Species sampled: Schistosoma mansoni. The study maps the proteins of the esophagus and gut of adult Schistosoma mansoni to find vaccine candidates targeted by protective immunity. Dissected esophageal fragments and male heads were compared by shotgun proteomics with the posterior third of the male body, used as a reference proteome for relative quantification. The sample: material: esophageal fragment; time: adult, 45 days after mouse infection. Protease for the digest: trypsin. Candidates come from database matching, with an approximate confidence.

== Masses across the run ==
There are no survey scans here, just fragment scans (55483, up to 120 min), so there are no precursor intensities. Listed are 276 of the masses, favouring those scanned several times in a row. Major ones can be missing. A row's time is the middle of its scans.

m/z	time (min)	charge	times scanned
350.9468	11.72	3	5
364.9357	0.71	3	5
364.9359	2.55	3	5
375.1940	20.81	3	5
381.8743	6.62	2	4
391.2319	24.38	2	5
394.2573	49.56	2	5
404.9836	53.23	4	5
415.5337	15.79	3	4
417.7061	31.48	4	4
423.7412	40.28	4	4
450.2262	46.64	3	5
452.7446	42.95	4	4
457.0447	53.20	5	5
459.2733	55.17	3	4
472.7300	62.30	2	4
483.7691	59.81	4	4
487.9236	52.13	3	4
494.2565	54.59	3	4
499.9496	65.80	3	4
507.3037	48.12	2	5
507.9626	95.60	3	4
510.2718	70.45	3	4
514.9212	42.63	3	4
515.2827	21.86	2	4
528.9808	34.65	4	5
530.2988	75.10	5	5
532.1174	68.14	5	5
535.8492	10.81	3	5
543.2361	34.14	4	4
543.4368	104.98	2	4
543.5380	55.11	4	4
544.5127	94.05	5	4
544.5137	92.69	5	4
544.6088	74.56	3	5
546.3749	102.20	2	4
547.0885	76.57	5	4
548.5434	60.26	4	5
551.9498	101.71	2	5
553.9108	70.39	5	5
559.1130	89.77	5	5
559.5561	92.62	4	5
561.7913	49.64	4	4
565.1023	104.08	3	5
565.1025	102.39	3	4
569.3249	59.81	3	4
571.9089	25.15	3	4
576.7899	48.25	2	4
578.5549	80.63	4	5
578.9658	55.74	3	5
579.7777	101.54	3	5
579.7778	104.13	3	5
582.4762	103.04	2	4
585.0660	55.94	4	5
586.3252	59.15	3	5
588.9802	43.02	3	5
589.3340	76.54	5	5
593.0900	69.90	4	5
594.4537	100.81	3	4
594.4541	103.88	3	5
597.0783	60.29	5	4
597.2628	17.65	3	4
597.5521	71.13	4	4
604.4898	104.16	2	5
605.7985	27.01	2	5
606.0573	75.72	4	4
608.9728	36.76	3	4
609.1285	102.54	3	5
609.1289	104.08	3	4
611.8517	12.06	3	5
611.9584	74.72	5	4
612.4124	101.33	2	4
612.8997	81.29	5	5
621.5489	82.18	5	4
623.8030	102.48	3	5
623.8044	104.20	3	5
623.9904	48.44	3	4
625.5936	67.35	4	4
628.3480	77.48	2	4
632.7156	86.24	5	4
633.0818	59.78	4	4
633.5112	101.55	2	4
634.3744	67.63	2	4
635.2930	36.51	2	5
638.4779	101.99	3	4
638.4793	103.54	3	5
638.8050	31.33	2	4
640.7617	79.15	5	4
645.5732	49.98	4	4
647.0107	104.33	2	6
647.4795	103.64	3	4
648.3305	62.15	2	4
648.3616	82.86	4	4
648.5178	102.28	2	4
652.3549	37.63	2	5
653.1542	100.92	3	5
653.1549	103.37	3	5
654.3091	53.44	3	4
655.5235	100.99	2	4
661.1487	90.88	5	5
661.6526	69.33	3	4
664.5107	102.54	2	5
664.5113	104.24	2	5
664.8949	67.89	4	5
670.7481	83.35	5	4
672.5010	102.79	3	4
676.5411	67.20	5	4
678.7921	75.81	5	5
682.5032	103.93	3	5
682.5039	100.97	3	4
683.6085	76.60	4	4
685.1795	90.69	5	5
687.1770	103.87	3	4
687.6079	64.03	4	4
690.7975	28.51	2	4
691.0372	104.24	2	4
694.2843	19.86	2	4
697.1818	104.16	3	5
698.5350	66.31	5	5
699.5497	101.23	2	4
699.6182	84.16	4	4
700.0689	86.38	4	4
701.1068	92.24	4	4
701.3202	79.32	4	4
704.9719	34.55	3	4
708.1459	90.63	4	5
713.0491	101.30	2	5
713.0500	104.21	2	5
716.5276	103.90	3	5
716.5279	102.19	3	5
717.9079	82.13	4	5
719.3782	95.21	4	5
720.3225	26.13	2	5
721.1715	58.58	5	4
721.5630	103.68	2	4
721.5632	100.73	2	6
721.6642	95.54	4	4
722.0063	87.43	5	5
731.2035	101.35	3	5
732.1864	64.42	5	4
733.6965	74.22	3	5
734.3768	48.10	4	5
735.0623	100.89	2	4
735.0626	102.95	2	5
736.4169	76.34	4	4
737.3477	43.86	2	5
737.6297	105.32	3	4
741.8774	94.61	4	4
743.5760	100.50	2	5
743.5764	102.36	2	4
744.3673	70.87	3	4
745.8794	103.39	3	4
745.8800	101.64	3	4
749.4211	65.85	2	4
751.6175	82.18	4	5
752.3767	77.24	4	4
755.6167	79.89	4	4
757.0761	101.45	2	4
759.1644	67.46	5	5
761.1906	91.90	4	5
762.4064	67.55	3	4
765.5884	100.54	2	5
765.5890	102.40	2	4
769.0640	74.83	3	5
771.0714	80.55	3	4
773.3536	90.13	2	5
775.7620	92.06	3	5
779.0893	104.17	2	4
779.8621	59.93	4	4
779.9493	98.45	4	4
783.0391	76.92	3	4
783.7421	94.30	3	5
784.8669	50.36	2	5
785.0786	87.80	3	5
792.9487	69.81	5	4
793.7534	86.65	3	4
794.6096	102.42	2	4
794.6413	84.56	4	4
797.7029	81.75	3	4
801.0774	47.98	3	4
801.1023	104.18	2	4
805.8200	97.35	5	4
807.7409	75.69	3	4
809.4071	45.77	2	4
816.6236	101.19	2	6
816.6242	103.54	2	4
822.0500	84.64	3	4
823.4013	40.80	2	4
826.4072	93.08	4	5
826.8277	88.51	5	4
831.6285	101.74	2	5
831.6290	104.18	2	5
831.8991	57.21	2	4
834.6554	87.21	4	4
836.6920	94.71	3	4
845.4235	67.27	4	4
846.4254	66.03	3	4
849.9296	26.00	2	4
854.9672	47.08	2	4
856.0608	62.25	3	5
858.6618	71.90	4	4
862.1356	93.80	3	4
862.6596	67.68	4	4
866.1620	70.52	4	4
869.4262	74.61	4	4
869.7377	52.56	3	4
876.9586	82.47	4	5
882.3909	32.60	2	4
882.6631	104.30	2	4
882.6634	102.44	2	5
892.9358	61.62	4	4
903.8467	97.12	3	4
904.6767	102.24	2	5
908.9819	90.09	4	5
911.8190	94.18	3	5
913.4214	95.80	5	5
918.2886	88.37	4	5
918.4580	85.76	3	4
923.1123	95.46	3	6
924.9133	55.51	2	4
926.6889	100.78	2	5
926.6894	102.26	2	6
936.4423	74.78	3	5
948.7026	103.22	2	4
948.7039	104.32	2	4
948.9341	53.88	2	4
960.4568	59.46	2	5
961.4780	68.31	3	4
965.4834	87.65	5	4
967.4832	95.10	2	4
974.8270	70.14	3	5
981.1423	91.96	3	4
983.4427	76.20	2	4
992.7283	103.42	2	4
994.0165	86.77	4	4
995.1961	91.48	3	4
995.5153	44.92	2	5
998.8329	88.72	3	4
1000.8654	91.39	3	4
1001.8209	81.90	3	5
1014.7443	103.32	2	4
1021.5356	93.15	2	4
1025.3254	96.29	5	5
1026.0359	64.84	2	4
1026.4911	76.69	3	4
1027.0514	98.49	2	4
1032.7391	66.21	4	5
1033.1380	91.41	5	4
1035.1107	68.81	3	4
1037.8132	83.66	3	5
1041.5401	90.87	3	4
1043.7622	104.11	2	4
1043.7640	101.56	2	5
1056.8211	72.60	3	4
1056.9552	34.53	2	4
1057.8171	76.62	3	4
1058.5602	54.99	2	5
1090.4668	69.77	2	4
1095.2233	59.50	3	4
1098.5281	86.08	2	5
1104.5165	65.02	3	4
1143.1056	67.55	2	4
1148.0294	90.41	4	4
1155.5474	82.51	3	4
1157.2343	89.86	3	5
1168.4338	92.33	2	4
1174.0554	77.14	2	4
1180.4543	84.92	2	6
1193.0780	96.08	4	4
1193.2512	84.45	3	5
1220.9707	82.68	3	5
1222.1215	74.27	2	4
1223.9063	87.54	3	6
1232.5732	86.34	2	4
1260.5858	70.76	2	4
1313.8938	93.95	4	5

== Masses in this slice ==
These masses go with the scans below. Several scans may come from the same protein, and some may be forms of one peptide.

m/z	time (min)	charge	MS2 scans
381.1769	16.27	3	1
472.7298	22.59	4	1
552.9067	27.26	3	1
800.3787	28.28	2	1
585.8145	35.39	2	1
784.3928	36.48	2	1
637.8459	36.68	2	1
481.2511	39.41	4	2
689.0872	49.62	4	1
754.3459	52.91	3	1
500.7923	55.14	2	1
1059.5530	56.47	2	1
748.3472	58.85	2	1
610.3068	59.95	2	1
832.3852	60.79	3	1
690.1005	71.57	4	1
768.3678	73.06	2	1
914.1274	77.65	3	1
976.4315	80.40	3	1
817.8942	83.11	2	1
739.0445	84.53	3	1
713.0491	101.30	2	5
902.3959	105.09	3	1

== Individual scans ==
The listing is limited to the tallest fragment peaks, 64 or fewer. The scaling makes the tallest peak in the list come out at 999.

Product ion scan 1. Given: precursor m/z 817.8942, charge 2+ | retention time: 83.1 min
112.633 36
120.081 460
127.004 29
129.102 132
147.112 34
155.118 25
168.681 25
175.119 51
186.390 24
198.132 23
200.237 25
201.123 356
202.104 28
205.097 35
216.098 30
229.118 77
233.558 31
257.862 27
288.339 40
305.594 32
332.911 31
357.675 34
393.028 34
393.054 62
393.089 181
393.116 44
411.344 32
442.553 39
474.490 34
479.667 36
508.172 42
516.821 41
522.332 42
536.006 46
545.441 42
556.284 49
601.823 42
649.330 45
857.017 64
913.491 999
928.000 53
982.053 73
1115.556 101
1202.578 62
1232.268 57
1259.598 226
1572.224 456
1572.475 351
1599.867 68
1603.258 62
Annotated peaks: imm(F) = 120.081; y1 = 175.119; a2 = 201.123; int(FG) = 205.097; b2 = 229.118; y4 = 556.284; y7 = 913.491; y9 = 1115.556; y10 = 1202.578; y11 = 1259.598
Proposed sequence: DIFGSSDPFLAFYR
Confidence: high
From: Copine-3 (A0A3Q0KGJ6)

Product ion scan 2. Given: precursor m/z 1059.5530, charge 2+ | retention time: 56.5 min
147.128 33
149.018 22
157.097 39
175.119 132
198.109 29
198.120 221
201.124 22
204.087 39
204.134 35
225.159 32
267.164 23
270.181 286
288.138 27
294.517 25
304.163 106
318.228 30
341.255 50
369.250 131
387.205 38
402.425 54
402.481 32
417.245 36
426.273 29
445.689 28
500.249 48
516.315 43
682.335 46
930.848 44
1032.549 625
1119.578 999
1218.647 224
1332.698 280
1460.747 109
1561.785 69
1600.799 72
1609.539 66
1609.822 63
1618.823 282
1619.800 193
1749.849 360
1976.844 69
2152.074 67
Annotated peaks: b2 = 157.097; y1 = 175.119; b3 = 270.181; int(VMG) = 288.138; y2 = 304.163; a4 = 341.255; b4 = 369.250; y3 = 417.245; y4 = 516.315; y8 = 1032.549; y9 = 1119.578; y10 = 1218.647; y11 = 1332.698; y12 = 1460.747; y13 = 1561.785; y14-H2O = 1600.799; y14 = 1618.823; y15 = 1749.849
Proposed sequence: GVIVMGTQNVSPYQQVIER
Confidence: high
From: Eukaryotic translation initiation factor 3 subunit E (A0A3Q0KTK9)

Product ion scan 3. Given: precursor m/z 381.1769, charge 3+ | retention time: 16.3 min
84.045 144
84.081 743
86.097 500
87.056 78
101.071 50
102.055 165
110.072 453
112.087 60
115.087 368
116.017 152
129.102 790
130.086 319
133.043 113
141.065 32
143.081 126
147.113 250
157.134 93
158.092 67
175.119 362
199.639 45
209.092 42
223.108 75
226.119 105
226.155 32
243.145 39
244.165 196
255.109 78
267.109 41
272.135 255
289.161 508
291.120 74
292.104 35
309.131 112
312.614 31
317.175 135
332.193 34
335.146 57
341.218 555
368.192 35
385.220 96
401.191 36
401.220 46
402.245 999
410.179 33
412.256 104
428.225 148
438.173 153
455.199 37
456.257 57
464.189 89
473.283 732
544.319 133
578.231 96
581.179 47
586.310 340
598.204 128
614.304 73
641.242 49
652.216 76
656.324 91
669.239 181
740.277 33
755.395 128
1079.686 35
Annotated peaks: imm(E-H2O) = 84.045; imm(L/I) = 86.097; imm(N) = 87.056; imm(E) = 102.055; imm(H) = 110.072; imm(R-NH3) = 112.087; int(AA-CO) = 115.087; imm(C(cam)) = 133.043; int(AA) = 143.081; y1-NH3 = 158.092; y1 = 175.119; int(HE) = 267.109; y2-NH3 = 272.135; y2 = 289.161; b3-H2O = 291.120; b3-NH3 = 292.104; b3 = 309.131; y3-NH3 = 385.220; y3 = 402.245; a4 = 410.179; b4 = 438.173; y4-NH3 = 456.257; y4 = 473.283; y5 = 544.319; b5-NH3 = 581.179; b5 = 598.204; a6 = 641.242; b6-NH3 = 652.216; b6 = 669.239; b7 = 740.277
Proposed sequence: GNHEC[Carbamidomethyl]AAINR
Confidence: high
From: Serine/threonine-protein phosphatase (G4V7P4)

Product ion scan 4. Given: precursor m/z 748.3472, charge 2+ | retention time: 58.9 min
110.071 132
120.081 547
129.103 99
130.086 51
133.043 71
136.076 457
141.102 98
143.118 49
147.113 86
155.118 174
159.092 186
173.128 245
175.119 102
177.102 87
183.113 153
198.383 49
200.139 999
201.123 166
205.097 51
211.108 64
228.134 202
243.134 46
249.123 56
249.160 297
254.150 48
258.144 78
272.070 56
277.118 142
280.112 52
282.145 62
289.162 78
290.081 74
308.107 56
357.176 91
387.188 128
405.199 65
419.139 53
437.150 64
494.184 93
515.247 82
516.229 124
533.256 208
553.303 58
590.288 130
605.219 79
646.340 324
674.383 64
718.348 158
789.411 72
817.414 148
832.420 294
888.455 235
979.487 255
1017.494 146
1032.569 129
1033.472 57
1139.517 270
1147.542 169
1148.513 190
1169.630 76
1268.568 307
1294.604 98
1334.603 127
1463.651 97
Annotated peaks: imm(F) = 120.081; y1-H2O = 129.103; y1-NH3 = 130.086; imm(C(cam)) = 133.043; y1 = 147.113; imm(W) = 159.092; a2 = 200.139; b2-NH3 = 211.108; b2 = 228.134; int(IE) = 243.134; y2-H2O = 258.144; int(EC[Carbamidomethyl]-H2O) = 272.070; int(C[Carbamidomethyl]F-CO) = 280.112; int(EC[Carbamidomethyl]) = 290.081; int(C[Carbamidomethyl]F) = 308.107; b3 = 357.176; y3-H2O = 387.188; y3 = 405.199; int(EC[Carbamidomethyl]F-H2O) = 419.139; int(EC[Carbamidomethyl]F) = 437.150; int(C[Carbamidomethyl]FW) = 494.184; y4-H2O = 515.247; y4-NH3 = 516.229; y4 = 533.256; y5 = 646.340; y6 = 832.420; y7 = 979.487; y8 = 1139.517; y9 = 1268.568
Proposed sequence: NIEC[Carbamidomethyl]FWLQEEK
Confidence: high
From: Molybdopterin synthase sulfur carrier subunit (A0A5K4F8J9)

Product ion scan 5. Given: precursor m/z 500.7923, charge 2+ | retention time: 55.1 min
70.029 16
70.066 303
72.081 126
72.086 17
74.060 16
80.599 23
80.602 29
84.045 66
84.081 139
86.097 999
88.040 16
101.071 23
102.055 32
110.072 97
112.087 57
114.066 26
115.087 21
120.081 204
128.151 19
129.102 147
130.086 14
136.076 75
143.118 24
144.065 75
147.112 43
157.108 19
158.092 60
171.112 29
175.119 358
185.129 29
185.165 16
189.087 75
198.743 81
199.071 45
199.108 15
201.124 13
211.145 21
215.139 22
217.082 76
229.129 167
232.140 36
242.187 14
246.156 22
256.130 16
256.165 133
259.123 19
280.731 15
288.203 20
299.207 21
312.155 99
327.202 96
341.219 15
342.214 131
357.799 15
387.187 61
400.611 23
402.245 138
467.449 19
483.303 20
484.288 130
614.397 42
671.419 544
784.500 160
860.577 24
Annotated peaks: imm(V) = 72.081; imm(T) = 74.060; imm(L/I) = 86.097; a1 = 88.040; imm(R-NH3) = 112.087; int(LG-CO) = 143.118; y1-H2O = 157.108; y1-NH3 = 158.092; int(LG) = 171.112; y1 = 175.119; a2 = 189.087; b2-H2O = 199.071; int(TL) = 215.139; b2 = 217.082; y2 = 232.140; b3-H2O = 312.155; int(GIVG) = 327.202; b4 = 387.187; y4 = 402.245; y5-NH3 = 484.288; y6 = 614.397; y7 = 671.419; y8 = 784.500
Proposed sequence: DTLGIVGLGR
Confidence: high
From: C-terminal-binding protein 2 (A0A3Q0KVC6)

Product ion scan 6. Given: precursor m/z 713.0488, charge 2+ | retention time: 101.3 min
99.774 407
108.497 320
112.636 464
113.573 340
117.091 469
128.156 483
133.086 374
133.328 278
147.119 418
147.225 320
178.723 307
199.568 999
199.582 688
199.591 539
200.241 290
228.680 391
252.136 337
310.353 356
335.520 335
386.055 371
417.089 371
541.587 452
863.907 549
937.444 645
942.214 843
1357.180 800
Annotated peaks: none
Proposed sequence: none found

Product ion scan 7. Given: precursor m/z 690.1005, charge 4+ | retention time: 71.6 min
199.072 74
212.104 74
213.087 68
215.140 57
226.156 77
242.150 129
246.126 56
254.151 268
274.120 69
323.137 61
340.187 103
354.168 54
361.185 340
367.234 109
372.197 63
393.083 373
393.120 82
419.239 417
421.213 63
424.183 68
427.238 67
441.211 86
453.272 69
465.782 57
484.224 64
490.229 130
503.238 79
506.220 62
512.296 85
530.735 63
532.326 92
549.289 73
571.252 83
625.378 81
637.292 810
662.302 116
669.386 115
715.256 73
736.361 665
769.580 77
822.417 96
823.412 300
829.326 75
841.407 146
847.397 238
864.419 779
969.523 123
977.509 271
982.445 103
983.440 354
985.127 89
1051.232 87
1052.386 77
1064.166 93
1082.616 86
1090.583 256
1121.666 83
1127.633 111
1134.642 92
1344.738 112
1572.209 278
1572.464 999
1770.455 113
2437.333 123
Annotated peaks: b2-H2O = 212.104; b2-NH3 = 213.087; y3 = 419.239; y4 = 532.326; y5 = 669.386; y8 = 969.523; y9 = 1082.616
Proposed sequence: QTC[Carbamidomethyl]ESWSLQELANKLNSVHIPFR
Confidence: low
From: SARC (Q32TF5), if the peptide is right

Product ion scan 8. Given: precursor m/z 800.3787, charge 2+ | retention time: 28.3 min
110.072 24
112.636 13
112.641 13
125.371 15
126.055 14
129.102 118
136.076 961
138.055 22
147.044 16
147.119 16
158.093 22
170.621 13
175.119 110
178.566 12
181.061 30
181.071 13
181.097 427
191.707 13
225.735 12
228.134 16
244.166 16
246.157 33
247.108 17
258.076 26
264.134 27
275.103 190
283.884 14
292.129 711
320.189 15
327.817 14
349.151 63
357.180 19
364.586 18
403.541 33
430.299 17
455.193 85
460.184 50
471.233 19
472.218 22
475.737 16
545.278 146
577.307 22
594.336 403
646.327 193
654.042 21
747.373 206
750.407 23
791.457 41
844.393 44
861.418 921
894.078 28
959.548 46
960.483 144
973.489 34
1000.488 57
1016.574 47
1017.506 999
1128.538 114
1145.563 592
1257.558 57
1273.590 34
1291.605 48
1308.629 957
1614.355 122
Annotated peaks: imm(Y) = 136.076; y1-NH3 = 158.093; y1 = 175.119; y2 = 246.157; a2 = 264.134; b2-NH3 = 275.103; b2 = 292.129; int(YQG) = 349.151; b3 = 455.193; y4-NH3 = 471.233; y5 = 545.278; y6 = 646.327; y7 = 747.373; y8-NH3 = 844.393; y8 = 861.418; y9 = 960.483; y10-NH3 = 1000.488; y10 = 1017.506; y11-NH3 = 1128.538; y11 = 1145.563; y12-NH3 = 1291.605; y12 = 1308.629
Proposed sequence: YQYQGVNTTGNQAR
Confidence: high
From: Serine/threonine-protein phosphatase (G4V7P4)

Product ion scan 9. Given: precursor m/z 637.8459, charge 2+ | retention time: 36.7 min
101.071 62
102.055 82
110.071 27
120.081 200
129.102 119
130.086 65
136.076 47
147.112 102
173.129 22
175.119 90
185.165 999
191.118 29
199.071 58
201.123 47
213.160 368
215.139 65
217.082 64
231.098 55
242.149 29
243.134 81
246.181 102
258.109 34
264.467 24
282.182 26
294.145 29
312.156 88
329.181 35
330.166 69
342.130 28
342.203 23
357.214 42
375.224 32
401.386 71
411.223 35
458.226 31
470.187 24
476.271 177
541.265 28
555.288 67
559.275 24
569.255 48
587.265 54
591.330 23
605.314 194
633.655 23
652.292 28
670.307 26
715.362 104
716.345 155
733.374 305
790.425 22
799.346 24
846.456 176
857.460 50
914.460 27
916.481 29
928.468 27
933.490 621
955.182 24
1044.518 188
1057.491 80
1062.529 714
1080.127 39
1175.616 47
Annotated peaks: imm(Q) = 101.071; imm(E) = 102.055; y1-H2O = 129.102; y1-NH3 = 130.086; y1 = 147.112; int(SI-CO) = 173.129; a2 = 185.165; int(ES-H2O) = 199.071; int(SI) = 201.123; b2 = 213.160; int(LE-CO) = 215.139; int(ES) = 217.082; int(ET) = 231.098; int(IQ) = 242.149; int(LE) = 243.134; y2 = 246.181; int(QE) = 258.109; int(LES-H2O) = 312.156; int(SIQ) = 329.181; int(LES) = 330.166; b3 = 342.203; y3-H2O = 357.214; y3 = 375.224; b4-H2O = 411.223; int(ESIQ) = 458.226; y4 = 476.271; y5 = 605.314; y6-H2O = 715.362; y6-NH3 = 716.345; y6 = 733.374; y7 = 846.456; y8 = 933.490; y9-H2O = 1044.518; y9 = 1062.529; y10 = 1175.616
Proposed sequence: VLESIQETEVK
Confidence: high
From: Eukaryotic translation initiation factor 3 subunit E (A0A3Q0KTK9)

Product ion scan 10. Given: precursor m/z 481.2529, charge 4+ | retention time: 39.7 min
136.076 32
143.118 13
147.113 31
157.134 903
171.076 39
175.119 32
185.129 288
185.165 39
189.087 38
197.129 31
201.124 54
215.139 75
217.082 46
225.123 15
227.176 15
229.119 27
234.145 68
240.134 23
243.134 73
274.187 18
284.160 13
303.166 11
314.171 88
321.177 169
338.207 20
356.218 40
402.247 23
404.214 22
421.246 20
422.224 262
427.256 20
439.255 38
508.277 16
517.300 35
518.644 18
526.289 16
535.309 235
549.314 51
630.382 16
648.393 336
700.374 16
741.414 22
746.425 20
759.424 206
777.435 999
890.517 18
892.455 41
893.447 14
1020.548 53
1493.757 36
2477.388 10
Annotated peaks: y1 = 175.119; a2 = 189.087; b2 = 217.082; y2 = 274.187; y3 = 402.247; y4 = 549.314; y7 = 892.455; y8 = 1020.548; y12 = 1493.757
Proposed sequence: TDLVSEEKKDEVFQVR
Confidence: high
From: Ras-related GTP binding rag A,B/gtr1 (G4V5J2)
Likely interfering peptide: AIELLTSSK [z=2] - y1 = 147.113; b2 = 185.129; y2 = 234.145; b3 = 314.171; y3 = 321.177; y4 = 422.224; b4 = 427.256; y5 = 535.309; y6 = 648.393; y7 = 777.435; y8 = 890.517

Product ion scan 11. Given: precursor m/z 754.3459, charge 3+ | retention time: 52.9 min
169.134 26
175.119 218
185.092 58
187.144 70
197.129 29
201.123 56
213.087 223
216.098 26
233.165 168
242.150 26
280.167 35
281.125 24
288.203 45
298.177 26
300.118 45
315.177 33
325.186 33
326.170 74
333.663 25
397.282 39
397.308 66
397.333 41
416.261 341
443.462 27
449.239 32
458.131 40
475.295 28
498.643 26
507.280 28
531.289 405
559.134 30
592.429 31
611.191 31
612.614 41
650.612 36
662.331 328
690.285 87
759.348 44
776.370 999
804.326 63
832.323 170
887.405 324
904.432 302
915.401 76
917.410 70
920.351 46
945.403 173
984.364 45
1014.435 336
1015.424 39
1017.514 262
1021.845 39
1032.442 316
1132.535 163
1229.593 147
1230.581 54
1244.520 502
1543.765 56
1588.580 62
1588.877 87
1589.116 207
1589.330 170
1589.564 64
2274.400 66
Annotated peaks: y1 = 175.119; int(SP) = 185.092; int(LS) = 201.123; int(PD) = 213.087; a2 = 233.165; int(LQ) = 242.150; int(LSP-H2O) = 280.167; y2 = 288.203; int(LSP) = 298.177; int(SPD) = 300.118; int(PDL) = 326.170; y3 = 416.261; y4 = 531.289; y5 = 662.331; y6-NH3 = 759.348; y6 = 776.370; a7 = 804.326; b7 = 832.323; y7-NH3 = 887.405; y7 = 904.432; a8 = 917.410; b8 = 945.403; b9-H2O = 1014.435; y8 = 1017.514; b9 = 1032.442; y9 = 1132.535; y10 = 1229.593; b11 = 1244.520; y14 = 1543.765
Proposed sequence: IFC[Carbamidomethyl]C[Carbamidomethyl]HGGLSPDLQNMDQIR
Confidence: high
From: Serine/threonine-protein phosphatase (G4V7P4)

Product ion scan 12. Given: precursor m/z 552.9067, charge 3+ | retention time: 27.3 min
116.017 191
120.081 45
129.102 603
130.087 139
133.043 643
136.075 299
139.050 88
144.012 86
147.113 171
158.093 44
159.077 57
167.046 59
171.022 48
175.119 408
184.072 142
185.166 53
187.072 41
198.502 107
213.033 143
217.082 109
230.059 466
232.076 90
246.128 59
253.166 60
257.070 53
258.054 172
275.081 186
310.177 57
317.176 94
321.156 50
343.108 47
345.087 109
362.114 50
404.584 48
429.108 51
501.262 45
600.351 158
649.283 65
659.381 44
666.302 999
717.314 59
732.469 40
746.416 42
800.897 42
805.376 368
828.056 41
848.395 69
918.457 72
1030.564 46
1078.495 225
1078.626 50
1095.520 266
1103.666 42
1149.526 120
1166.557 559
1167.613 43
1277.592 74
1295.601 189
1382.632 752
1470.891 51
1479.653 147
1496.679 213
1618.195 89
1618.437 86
Annotated peaks: a1 = 133.043; imm(Y) = 136.075; y1-NH3 = 158.093; y1 = 175.119; int(SE) = 217.082; int(AC[Carbamidomethyl]) = 232.076; b2-H2O = 257.070; b2-NH3 = 258.054; b2 = 275.081; y2-NH3 = 321.156; b3-NH3 = 345.087; b3 = 362.114; int(AC[Carbamidomethyl]IR) = 501.262; y5-NH3 = 649.283; y5 = 666.302; y6-NH3 = 805.376; y7-NH3 = 918.457; y8-NH3 = 1078.495; y8 = 1095.520; y9-NH3 = 1149.526; y9 = 1166.557; y10-H2O = 1277.592; y10 = 1295.601; y11 = 1382.632; y12-NH3 = 1479.653; y12 = 1496.679
Proposed sequence: C[Carbamidomethyl]NSEAC[Carbamidomethyl]IRPAC[Carbamidomethyl]YR
Confidence: high
From: protein-synthesizing GTPase (A0A3Q0KJF0)

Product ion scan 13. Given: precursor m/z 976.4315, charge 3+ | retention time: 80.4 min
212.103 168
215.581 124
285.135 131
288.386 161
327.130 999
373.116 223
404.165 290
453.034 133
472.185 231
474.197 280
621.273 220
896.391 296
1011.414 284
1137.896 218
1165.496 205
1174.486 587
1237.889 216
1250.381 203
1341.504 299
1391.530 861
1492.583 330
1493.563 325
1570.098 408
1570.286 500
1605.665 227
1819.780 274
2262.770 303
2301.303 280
Annotated peaks: int(PND) = 327.130; b4-H2O = 472.185; int(PNDF) = 474.197; y7 = 896.391; y8 = 1011.414; y9 = 1174.486; y11 = 1391.530; y12 = 1492.583; y13 = 1605.665
Proposed sequence: VC[Carbamidomethyl]ETVLPNDFFLTGC[Carbamidomethyl]YDEFMENAR
Confidence: fairly high
From: Eukaryotic translation initiation factor 3 subunit E (A0A3Q0KTK9)

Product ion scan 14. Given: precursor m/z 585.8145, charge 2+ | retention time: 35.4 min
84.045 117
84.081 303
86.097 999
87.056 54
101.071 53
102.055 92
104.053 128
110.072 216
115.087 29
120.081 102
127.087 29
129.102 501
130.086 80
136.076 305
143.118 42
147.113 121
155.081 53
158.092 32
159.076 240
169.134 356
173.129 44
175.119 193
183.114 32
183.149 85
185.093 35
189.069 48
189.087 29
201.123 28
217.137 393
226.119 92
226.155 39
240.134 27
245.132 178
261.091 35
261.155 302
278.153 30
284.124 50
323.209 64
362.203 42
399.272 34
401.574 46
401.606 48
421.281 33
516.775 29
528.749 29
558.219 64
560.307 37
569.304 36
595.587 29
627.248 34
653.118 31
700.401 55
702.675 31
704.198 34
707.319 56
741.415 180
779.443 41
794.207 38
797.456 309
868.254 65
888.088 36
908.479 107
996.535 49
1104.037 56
Annotated peaks: imm(E-H2O) = 84.045; imm(K-NH3) = 84.081; imm(L/I) = 86.097; imm(N) = 87.056; imm(Q) = 101.071; imm(E) = 102.055; imm(M) = 104.053; y1-H2O = 129.102; y1-NH3 = 130.086; y1 = 147.113; a2 = 217.137; b2 = 245.132; y3 = 362.203; y5-H2O = 569.304; y6 = 700.401; y7-H2O = 779.443; y7 = 797.456; y8-H2O = 908.479
Proposed sequence: LMEPLPQNTK
Confidence: medium
From: Autophagy protein 5 (A0A5K4FDM9), if the peptide is right

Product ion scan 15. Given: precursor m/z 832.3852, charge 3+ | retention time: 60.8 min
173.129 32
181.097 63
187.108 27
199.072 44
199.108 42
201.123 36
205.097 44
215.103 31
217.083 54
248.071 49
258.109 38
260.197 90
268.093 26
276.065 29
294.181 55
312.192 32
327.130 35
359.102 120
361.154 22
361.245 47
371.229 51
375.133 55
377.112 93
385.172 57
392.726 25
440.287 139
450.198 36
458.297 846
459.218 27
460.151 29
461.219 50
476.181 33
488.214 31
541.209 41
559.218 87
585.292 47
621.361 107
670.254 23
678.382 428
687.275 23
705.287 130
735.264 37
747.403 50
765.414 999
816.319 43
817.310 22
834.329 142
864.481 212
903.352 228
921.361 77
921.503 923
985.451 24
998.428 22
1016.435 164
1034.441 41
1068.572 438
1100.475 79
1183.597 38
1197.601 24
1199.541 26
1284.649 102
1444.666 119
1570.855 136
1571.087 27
Annotated peaks: none
Proposed sequence: no reliable match

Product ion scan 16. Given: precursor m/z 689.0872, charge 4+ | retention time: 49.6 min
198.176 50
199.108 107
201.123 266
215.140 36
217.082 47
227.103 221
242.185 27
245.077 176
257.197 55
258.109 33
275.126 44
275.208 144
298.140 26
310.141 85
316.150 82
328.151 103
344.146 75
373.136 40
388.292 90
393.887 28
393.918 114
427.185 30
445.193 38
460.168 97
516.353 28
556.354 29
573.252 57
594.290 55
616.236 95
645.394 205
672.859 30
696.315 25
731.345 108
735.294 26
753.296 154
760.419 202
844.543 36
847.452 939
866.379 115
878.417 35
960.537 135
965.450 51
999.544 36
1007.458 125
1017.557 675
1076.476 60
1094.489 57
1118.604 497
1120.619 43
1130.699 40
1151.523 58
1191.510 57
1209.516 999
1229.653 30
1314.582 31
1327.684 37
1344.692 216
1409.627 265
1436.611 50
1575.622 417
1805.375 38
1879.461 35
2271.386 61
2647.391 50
Annotated peaks: none
Proposed sequence: unassigned

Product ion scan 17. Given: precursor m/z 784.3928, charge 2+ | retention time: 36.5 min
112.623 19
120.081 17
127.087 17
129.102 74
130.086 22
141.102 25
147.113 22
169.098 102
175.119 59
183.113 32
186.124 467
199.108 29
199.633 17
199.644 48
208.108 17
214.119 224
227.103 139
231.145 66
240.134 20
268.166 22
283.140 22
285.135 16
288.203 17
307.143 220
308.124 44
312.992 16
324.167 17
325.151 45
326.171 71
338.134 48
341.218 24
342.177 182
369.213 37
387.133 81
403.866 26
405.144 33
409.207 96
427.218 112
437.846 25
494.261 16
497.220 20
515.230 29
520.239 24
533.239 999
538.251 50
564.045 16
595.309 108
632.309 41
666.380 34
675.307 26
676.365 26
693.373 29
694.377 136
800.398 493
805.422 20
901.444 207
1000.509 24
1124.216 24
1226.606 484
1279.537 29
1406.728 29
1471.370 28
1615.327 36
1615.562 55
Annotated peaks: y1-H2O = 129.102; y1-NH3 = 130.086; int(PA-CO) = 141.102; y1 = 147.113; int(PA) = 169.098; a2 = 186.124; int(TP) = 199.108; b2 = 214.119; int(PE) = 227.103; int(PAV) = 268.166; y2 = 307.143; b3-H2O = 324.167; b3-NH3 = 325.151; int(PEV) = 326.171; b3 = 342.177; int(VTPA) = 369.213; int(PEC[Carbamidomethyl]) = 387.133; int(PEVT) = 427.218; int(PAVPE) = 494.261; y4-H2O = 515.230; y4 = 533.239; int(PEVTPA) = 595.309; y5 = 632.309; y7 = 800.398; y8 = 901.444; y9 = 1000.509; y11 = 1226.606
Proposed sequence: NVQPEVTPAVPEC[Carbamidomethyl]K
Confidence: high
From: 60S ribosomal protein L29 (G4VIK8)

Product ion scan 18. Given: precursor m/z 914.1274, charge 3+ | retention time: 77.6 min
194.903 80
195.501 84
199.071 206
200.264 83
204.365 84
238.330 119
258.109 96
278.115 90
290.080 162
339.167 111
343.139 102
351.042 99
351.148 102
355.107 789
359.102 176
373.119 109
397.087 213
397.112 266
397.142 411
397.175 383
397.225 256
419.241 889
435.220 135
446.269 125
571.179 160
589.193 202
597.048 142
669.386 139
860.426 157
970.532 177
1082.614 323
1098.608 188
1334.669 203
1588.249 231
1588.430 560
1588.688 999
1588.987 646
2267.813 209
Annotated peaks: b3-H2O = 355.107; b3 = 373.119; y3 = 419.241; b5-H2O = 571.179; b5 = 589.193; y5 = 669.386; y9 = 1082.614
Proposed sequence: [Gln->pyro-Glu]-QTC[Carbamidomethyl]ESWSLQELANKLNSVHIPFR
Confidence: low
From: SARC (Q32TF5), if the peptide is right

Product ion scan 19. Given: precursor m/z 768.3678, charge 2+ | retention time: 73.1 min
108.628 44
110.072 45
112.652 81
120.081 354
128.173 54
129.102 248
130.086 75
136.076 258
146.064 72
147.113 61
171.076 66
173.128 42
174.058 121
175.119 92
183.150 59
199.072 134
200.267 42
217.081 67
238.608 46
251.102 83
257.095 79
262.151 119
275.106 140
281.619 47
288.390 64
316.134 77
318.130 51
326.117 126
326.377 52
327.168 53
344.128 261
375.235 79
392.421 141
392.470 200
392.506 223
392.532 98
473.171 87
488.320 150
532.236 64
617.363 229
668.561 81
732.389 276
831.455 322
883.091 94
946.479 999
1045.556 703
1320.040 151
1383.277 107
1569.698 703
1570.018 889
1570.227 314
Annotated peaks: a1 = 146.064; b1 = 174.058; y1 = 175.119; int(SE-H2O) = 199.072; int(SE) = 217.081; b2-H2O = 257.095; y2 = 262.151; b2 = 275.106; int(TSE) = 318.130; b3-H2O = 344.128; y3 = 375.235; b4-H2O = 473.171; y4 = 488.320; y5 = 617.363; y6 = 732.389; y7 = 831.455; y8 = 946.479; y9 = 1045.556
Proposed sequence: [Acetyl]-MTSEVDVDELISR
Confidence: high
From: Serine/threonine-protein phosphatase (G4V7P4)

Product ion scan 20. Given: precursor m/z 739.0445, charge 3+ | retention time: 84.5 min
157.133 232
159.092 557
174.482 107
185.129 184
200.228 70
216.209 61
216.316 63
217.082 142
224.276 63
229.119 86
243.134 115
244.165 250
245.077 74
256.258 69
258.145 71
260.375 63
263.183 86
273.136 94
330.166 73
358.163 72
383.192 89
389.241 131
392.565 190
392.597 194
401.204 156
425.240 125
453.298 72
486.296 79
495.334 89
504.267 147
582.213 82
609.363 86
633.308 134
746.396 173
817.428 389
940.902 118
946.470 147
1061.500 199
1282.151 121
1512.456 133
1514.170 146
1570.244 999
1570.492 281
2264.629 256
Annotated peaks: a2 = 157.133; imm(W) = 159.092; b2 = 185.129; int(SE) = 217.082; int(DL) = 229.119; int(EI) = 243.134; a3 = 244.165; int(DE) = 245.077; y2-H2O = 258.145; int(SEI) = 330.166; int(LED) = 358.163; b4-H2O = 383.192; y3 = 389.241; b4 = 401.204; y4 = 504.267; b6-H2O = 609.363; y5 = 633.308; y6 = 746.396; y7 = 817.428; y8 = 946.470; y9 = 1061.500
Proposed sequence: LASEILVQNWDEALEDLEK
Confidence: high
From: Eukaryotic translation initiation factor 3 subunit E (A0A3Q0KTK9)

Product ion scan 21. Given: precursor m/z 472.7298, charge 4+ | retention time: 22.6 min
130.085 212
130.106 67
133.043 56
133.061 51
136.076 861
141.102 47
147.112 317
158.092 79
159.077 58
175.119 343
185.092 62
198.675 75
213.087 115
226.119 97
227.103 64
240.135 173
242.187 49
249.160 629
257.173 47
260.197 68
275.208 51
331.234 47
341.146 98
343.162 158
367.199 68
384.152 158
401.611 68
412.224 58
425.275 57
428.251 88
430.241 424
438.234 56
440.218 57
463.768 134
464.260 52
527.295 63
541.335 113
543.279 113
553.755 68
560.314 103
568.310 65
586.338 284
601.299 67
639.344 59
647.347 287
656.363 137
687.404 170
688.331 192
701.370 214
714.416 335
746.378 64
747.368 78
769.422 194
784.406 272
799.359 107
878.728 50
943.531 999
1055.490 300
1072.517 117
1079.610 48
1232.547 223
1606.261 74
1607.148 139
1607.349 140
Annotated peaks: imm(C(cam)) = 133.043; y1-NH3 = 158.092; y1 = 175.119; b2 = 242.187; b4 = 428.251; y4 = 430.241; b5 = 541.335; y5 = 586.338; b6 = 656.363; y6 = 701.370; b7-NH3 = 799.359; y9-NH3 = 1055.490; y9 = 1072.517; y10 = 1232.547
Proposed sequence: LKDAIDC[Carbamidomethyl]QNEDRPASR
Confidence: high
From: Eukaryotic translation initiation factor 3 subunit E (A0A3Q0KTK9)

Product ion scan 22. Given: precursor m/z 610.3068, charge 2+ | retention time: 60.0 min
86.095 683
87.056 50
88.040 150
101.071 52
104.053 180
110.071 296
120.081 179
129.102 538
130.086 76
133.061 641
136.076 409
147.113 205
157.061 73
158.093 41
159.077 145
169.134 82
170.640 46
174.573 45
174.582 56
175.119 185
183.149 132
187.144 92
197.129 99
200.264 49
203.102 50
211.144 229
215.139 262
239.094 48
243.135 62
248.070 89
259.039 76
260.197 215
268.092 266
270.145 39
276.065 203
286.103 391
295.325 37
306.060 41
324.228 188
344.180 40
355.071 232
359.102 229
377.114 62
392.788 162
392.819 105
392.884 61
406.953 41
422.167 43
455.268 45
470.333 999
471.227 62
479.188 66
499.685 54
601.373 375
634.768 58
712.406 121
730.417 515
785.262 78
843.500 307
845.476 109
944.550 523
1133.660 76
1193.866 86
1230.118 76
Annotated peaks: imm(L/I) = 86.095; a1 = 88.040; imm(M) = 104.053; y1-H2O = 129.102; y1-NH3 = 130.086; y1 = 147.113; int(PL-CO) = 183.149; int(TI-CO) = 187.144; int(TI-H2O) = 197.129; int(PL) = 211.144; int(TI) = 215.139; int(IE) = 243.135; a2 = 248.070; y2 = 260.197; b2 = 276.065; int(PLL) = 324.228; int(TIE) = 344.180; b3-H2O = 359.102; b3 = 377.114; int(MPLL) = 455.268; y4 = 470.333; int(IEMP) = 471.227; y5 = 601.373; y6-H2O = 712.406; y6 = 730.417; y7 = 843.500; y8 = 944.550
Proposed sequence: DC[Carbamidomethyl]TIEMPLLK
Confidence: high
From: C-terminal-binding protein 2 (A0A3Q0KVC6)

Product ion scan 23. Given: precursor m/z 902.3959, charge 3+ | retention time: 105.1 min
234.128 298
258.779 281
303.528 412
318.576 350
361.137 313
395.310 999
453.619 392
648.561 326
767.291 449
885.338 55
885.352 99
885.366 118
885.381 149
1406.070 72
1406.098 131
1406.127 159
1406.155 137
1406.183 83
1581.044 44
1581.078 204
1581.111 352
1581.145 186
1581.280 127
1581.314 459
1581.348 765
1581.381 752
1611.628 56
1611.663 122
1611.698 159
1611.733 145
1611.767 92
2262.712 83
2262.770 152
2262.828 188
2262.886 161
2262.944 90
Annotated peaks: none
Proposed sequence: none found

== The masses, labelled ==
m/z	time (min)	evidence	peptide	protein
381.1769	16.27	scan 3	GNHEC[Carbamidomethyl]AAINR	Serine/threonine-protein phosphatase (G4V7P4)
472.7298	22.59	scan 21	LKDAIDC[Carbamidomethyl]QNEDRPASR	Eukaryotic translation initiation factor 3 subunit E (A0A3Q0KTK9)
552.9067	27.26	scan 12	C[Carbamidomethyl]NSEAC[Carbamidomethyl]IRPAC[Carbamidomethyl]YR	protein-synthesizing GTPase (A0A3Q0KJF0)
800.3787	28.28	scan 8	YQYQGVNTTGNQAR	Serine/threonine-protein phosphatase (G4V7P4)
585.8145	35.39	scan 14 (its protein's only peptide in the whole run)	LMEPLPQNTK (uncertain)	Autophagy protein 5 (A0A5K4FDM9), if the peptide is right (rests on one peptide)
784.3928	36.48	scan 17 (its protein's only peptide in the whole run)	NVQPEVTPAVPEC[Carbamidomethyl]K	60S ribosomal protein L29 (G4VIK8) (rests on one peptide)
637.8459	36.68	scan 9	VLESIQETEVK	Eukaryotic translation initiation factor 3 subunit E (A0A3Q0KTK9)
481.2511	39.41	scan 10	TDLVSEEKKDEVFQVR	Ras-related GTP binding rag A,B/gtr1 (G4V5J2)
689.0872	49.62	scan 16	unassigned	-
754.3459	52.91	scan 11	IFC[Carbamidomethyl]C[Carbamidomethyl]HGGLSPDLQNMDQIR	Serine/threonine-protein phosphatase (G4V7P4)
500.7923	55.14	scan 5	DTLGIVGLGR	C-terminal-binding protein 2 (A0A3Q0KVC6)
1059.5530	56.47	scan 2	GVIVMGTQNVSPYQQVIER	Eukaryotic translation initiation factor 3 subunit E (A0A3Q0KTK9)
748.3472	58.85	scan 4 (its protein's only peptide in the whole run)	NIEC[Carbamidomethyl]FWLQEEK	Molybdopterin synthase sulfur carrier subunit (A0A5K4F8J9) (rests on one peptide)
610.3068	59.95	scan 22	DC[Carbamidomethyl]TIEMPLLK	C-terminal-binding protein 2 (A0A3Q0KVC6)
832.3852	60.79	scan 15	unassigned	-
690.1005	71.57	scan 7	QTC[Carbamidomethyl]ESWSLQELANKLNSVHIPFR (uncertain)	SARC (Q32TF5), if the peptide is right
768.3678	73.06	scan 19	[Acetyl]-MTSEVDVDELISR	Serine/threonine-protein phosphatase (G4V7P4)
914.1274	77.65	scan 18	[Gln->pyro-Glu]-QTC[Carbamidomethyl]ESWSLQELANKLNSVHIPFR (uncertain)	SARC (Q32TF5), if the peptide is right
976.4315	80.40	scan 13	VC[Carbamidomethyl]ETVLPNDFFLTGC[Carbamidomethyl]YDEFMENAR	Eukaryotic translation initiation factor 3 subunit E (A0A3Q0KTK9)
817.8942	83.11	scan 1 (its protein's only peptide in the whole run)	DIFGSSDPFLAFYR	Copine-3 (A0A3Q0KGJ6) (rests on one peptide)
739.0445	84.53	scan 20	LASEILVQNWDEALEDLEK	Eukaryotic translation initiation factor 3 subunit E (A0A3Q0KTK9)
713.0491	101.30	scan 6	probably an ethoxylated polymer, in a series with steps of C2H4O	-
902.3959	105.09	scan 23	unassigned	-

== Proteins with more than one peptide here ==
- Scans 2, 9, 13, 20 and 21: 5 peptides of Eukaryotic translation initiation factor 3 subunit E (A0A3Q0KTK9). These scans cover residues 77-87, 172-206, 317-340 and 392-410 of its 444 residues.
- Scans 3, 8, 11 and 19: 4 peptides of Serine/threonine-protein phosphatase (G4V7P4). These scans cover residues 1-13, 121-130, 167-185 and 303-316 of its 322 residues.
- Scans 5 and 22: 2 peptides of C-terminal-binding protein 2 (A0A3Q0KVC6). These scans cover residues 24-33 and 162-171 of its 595 residues.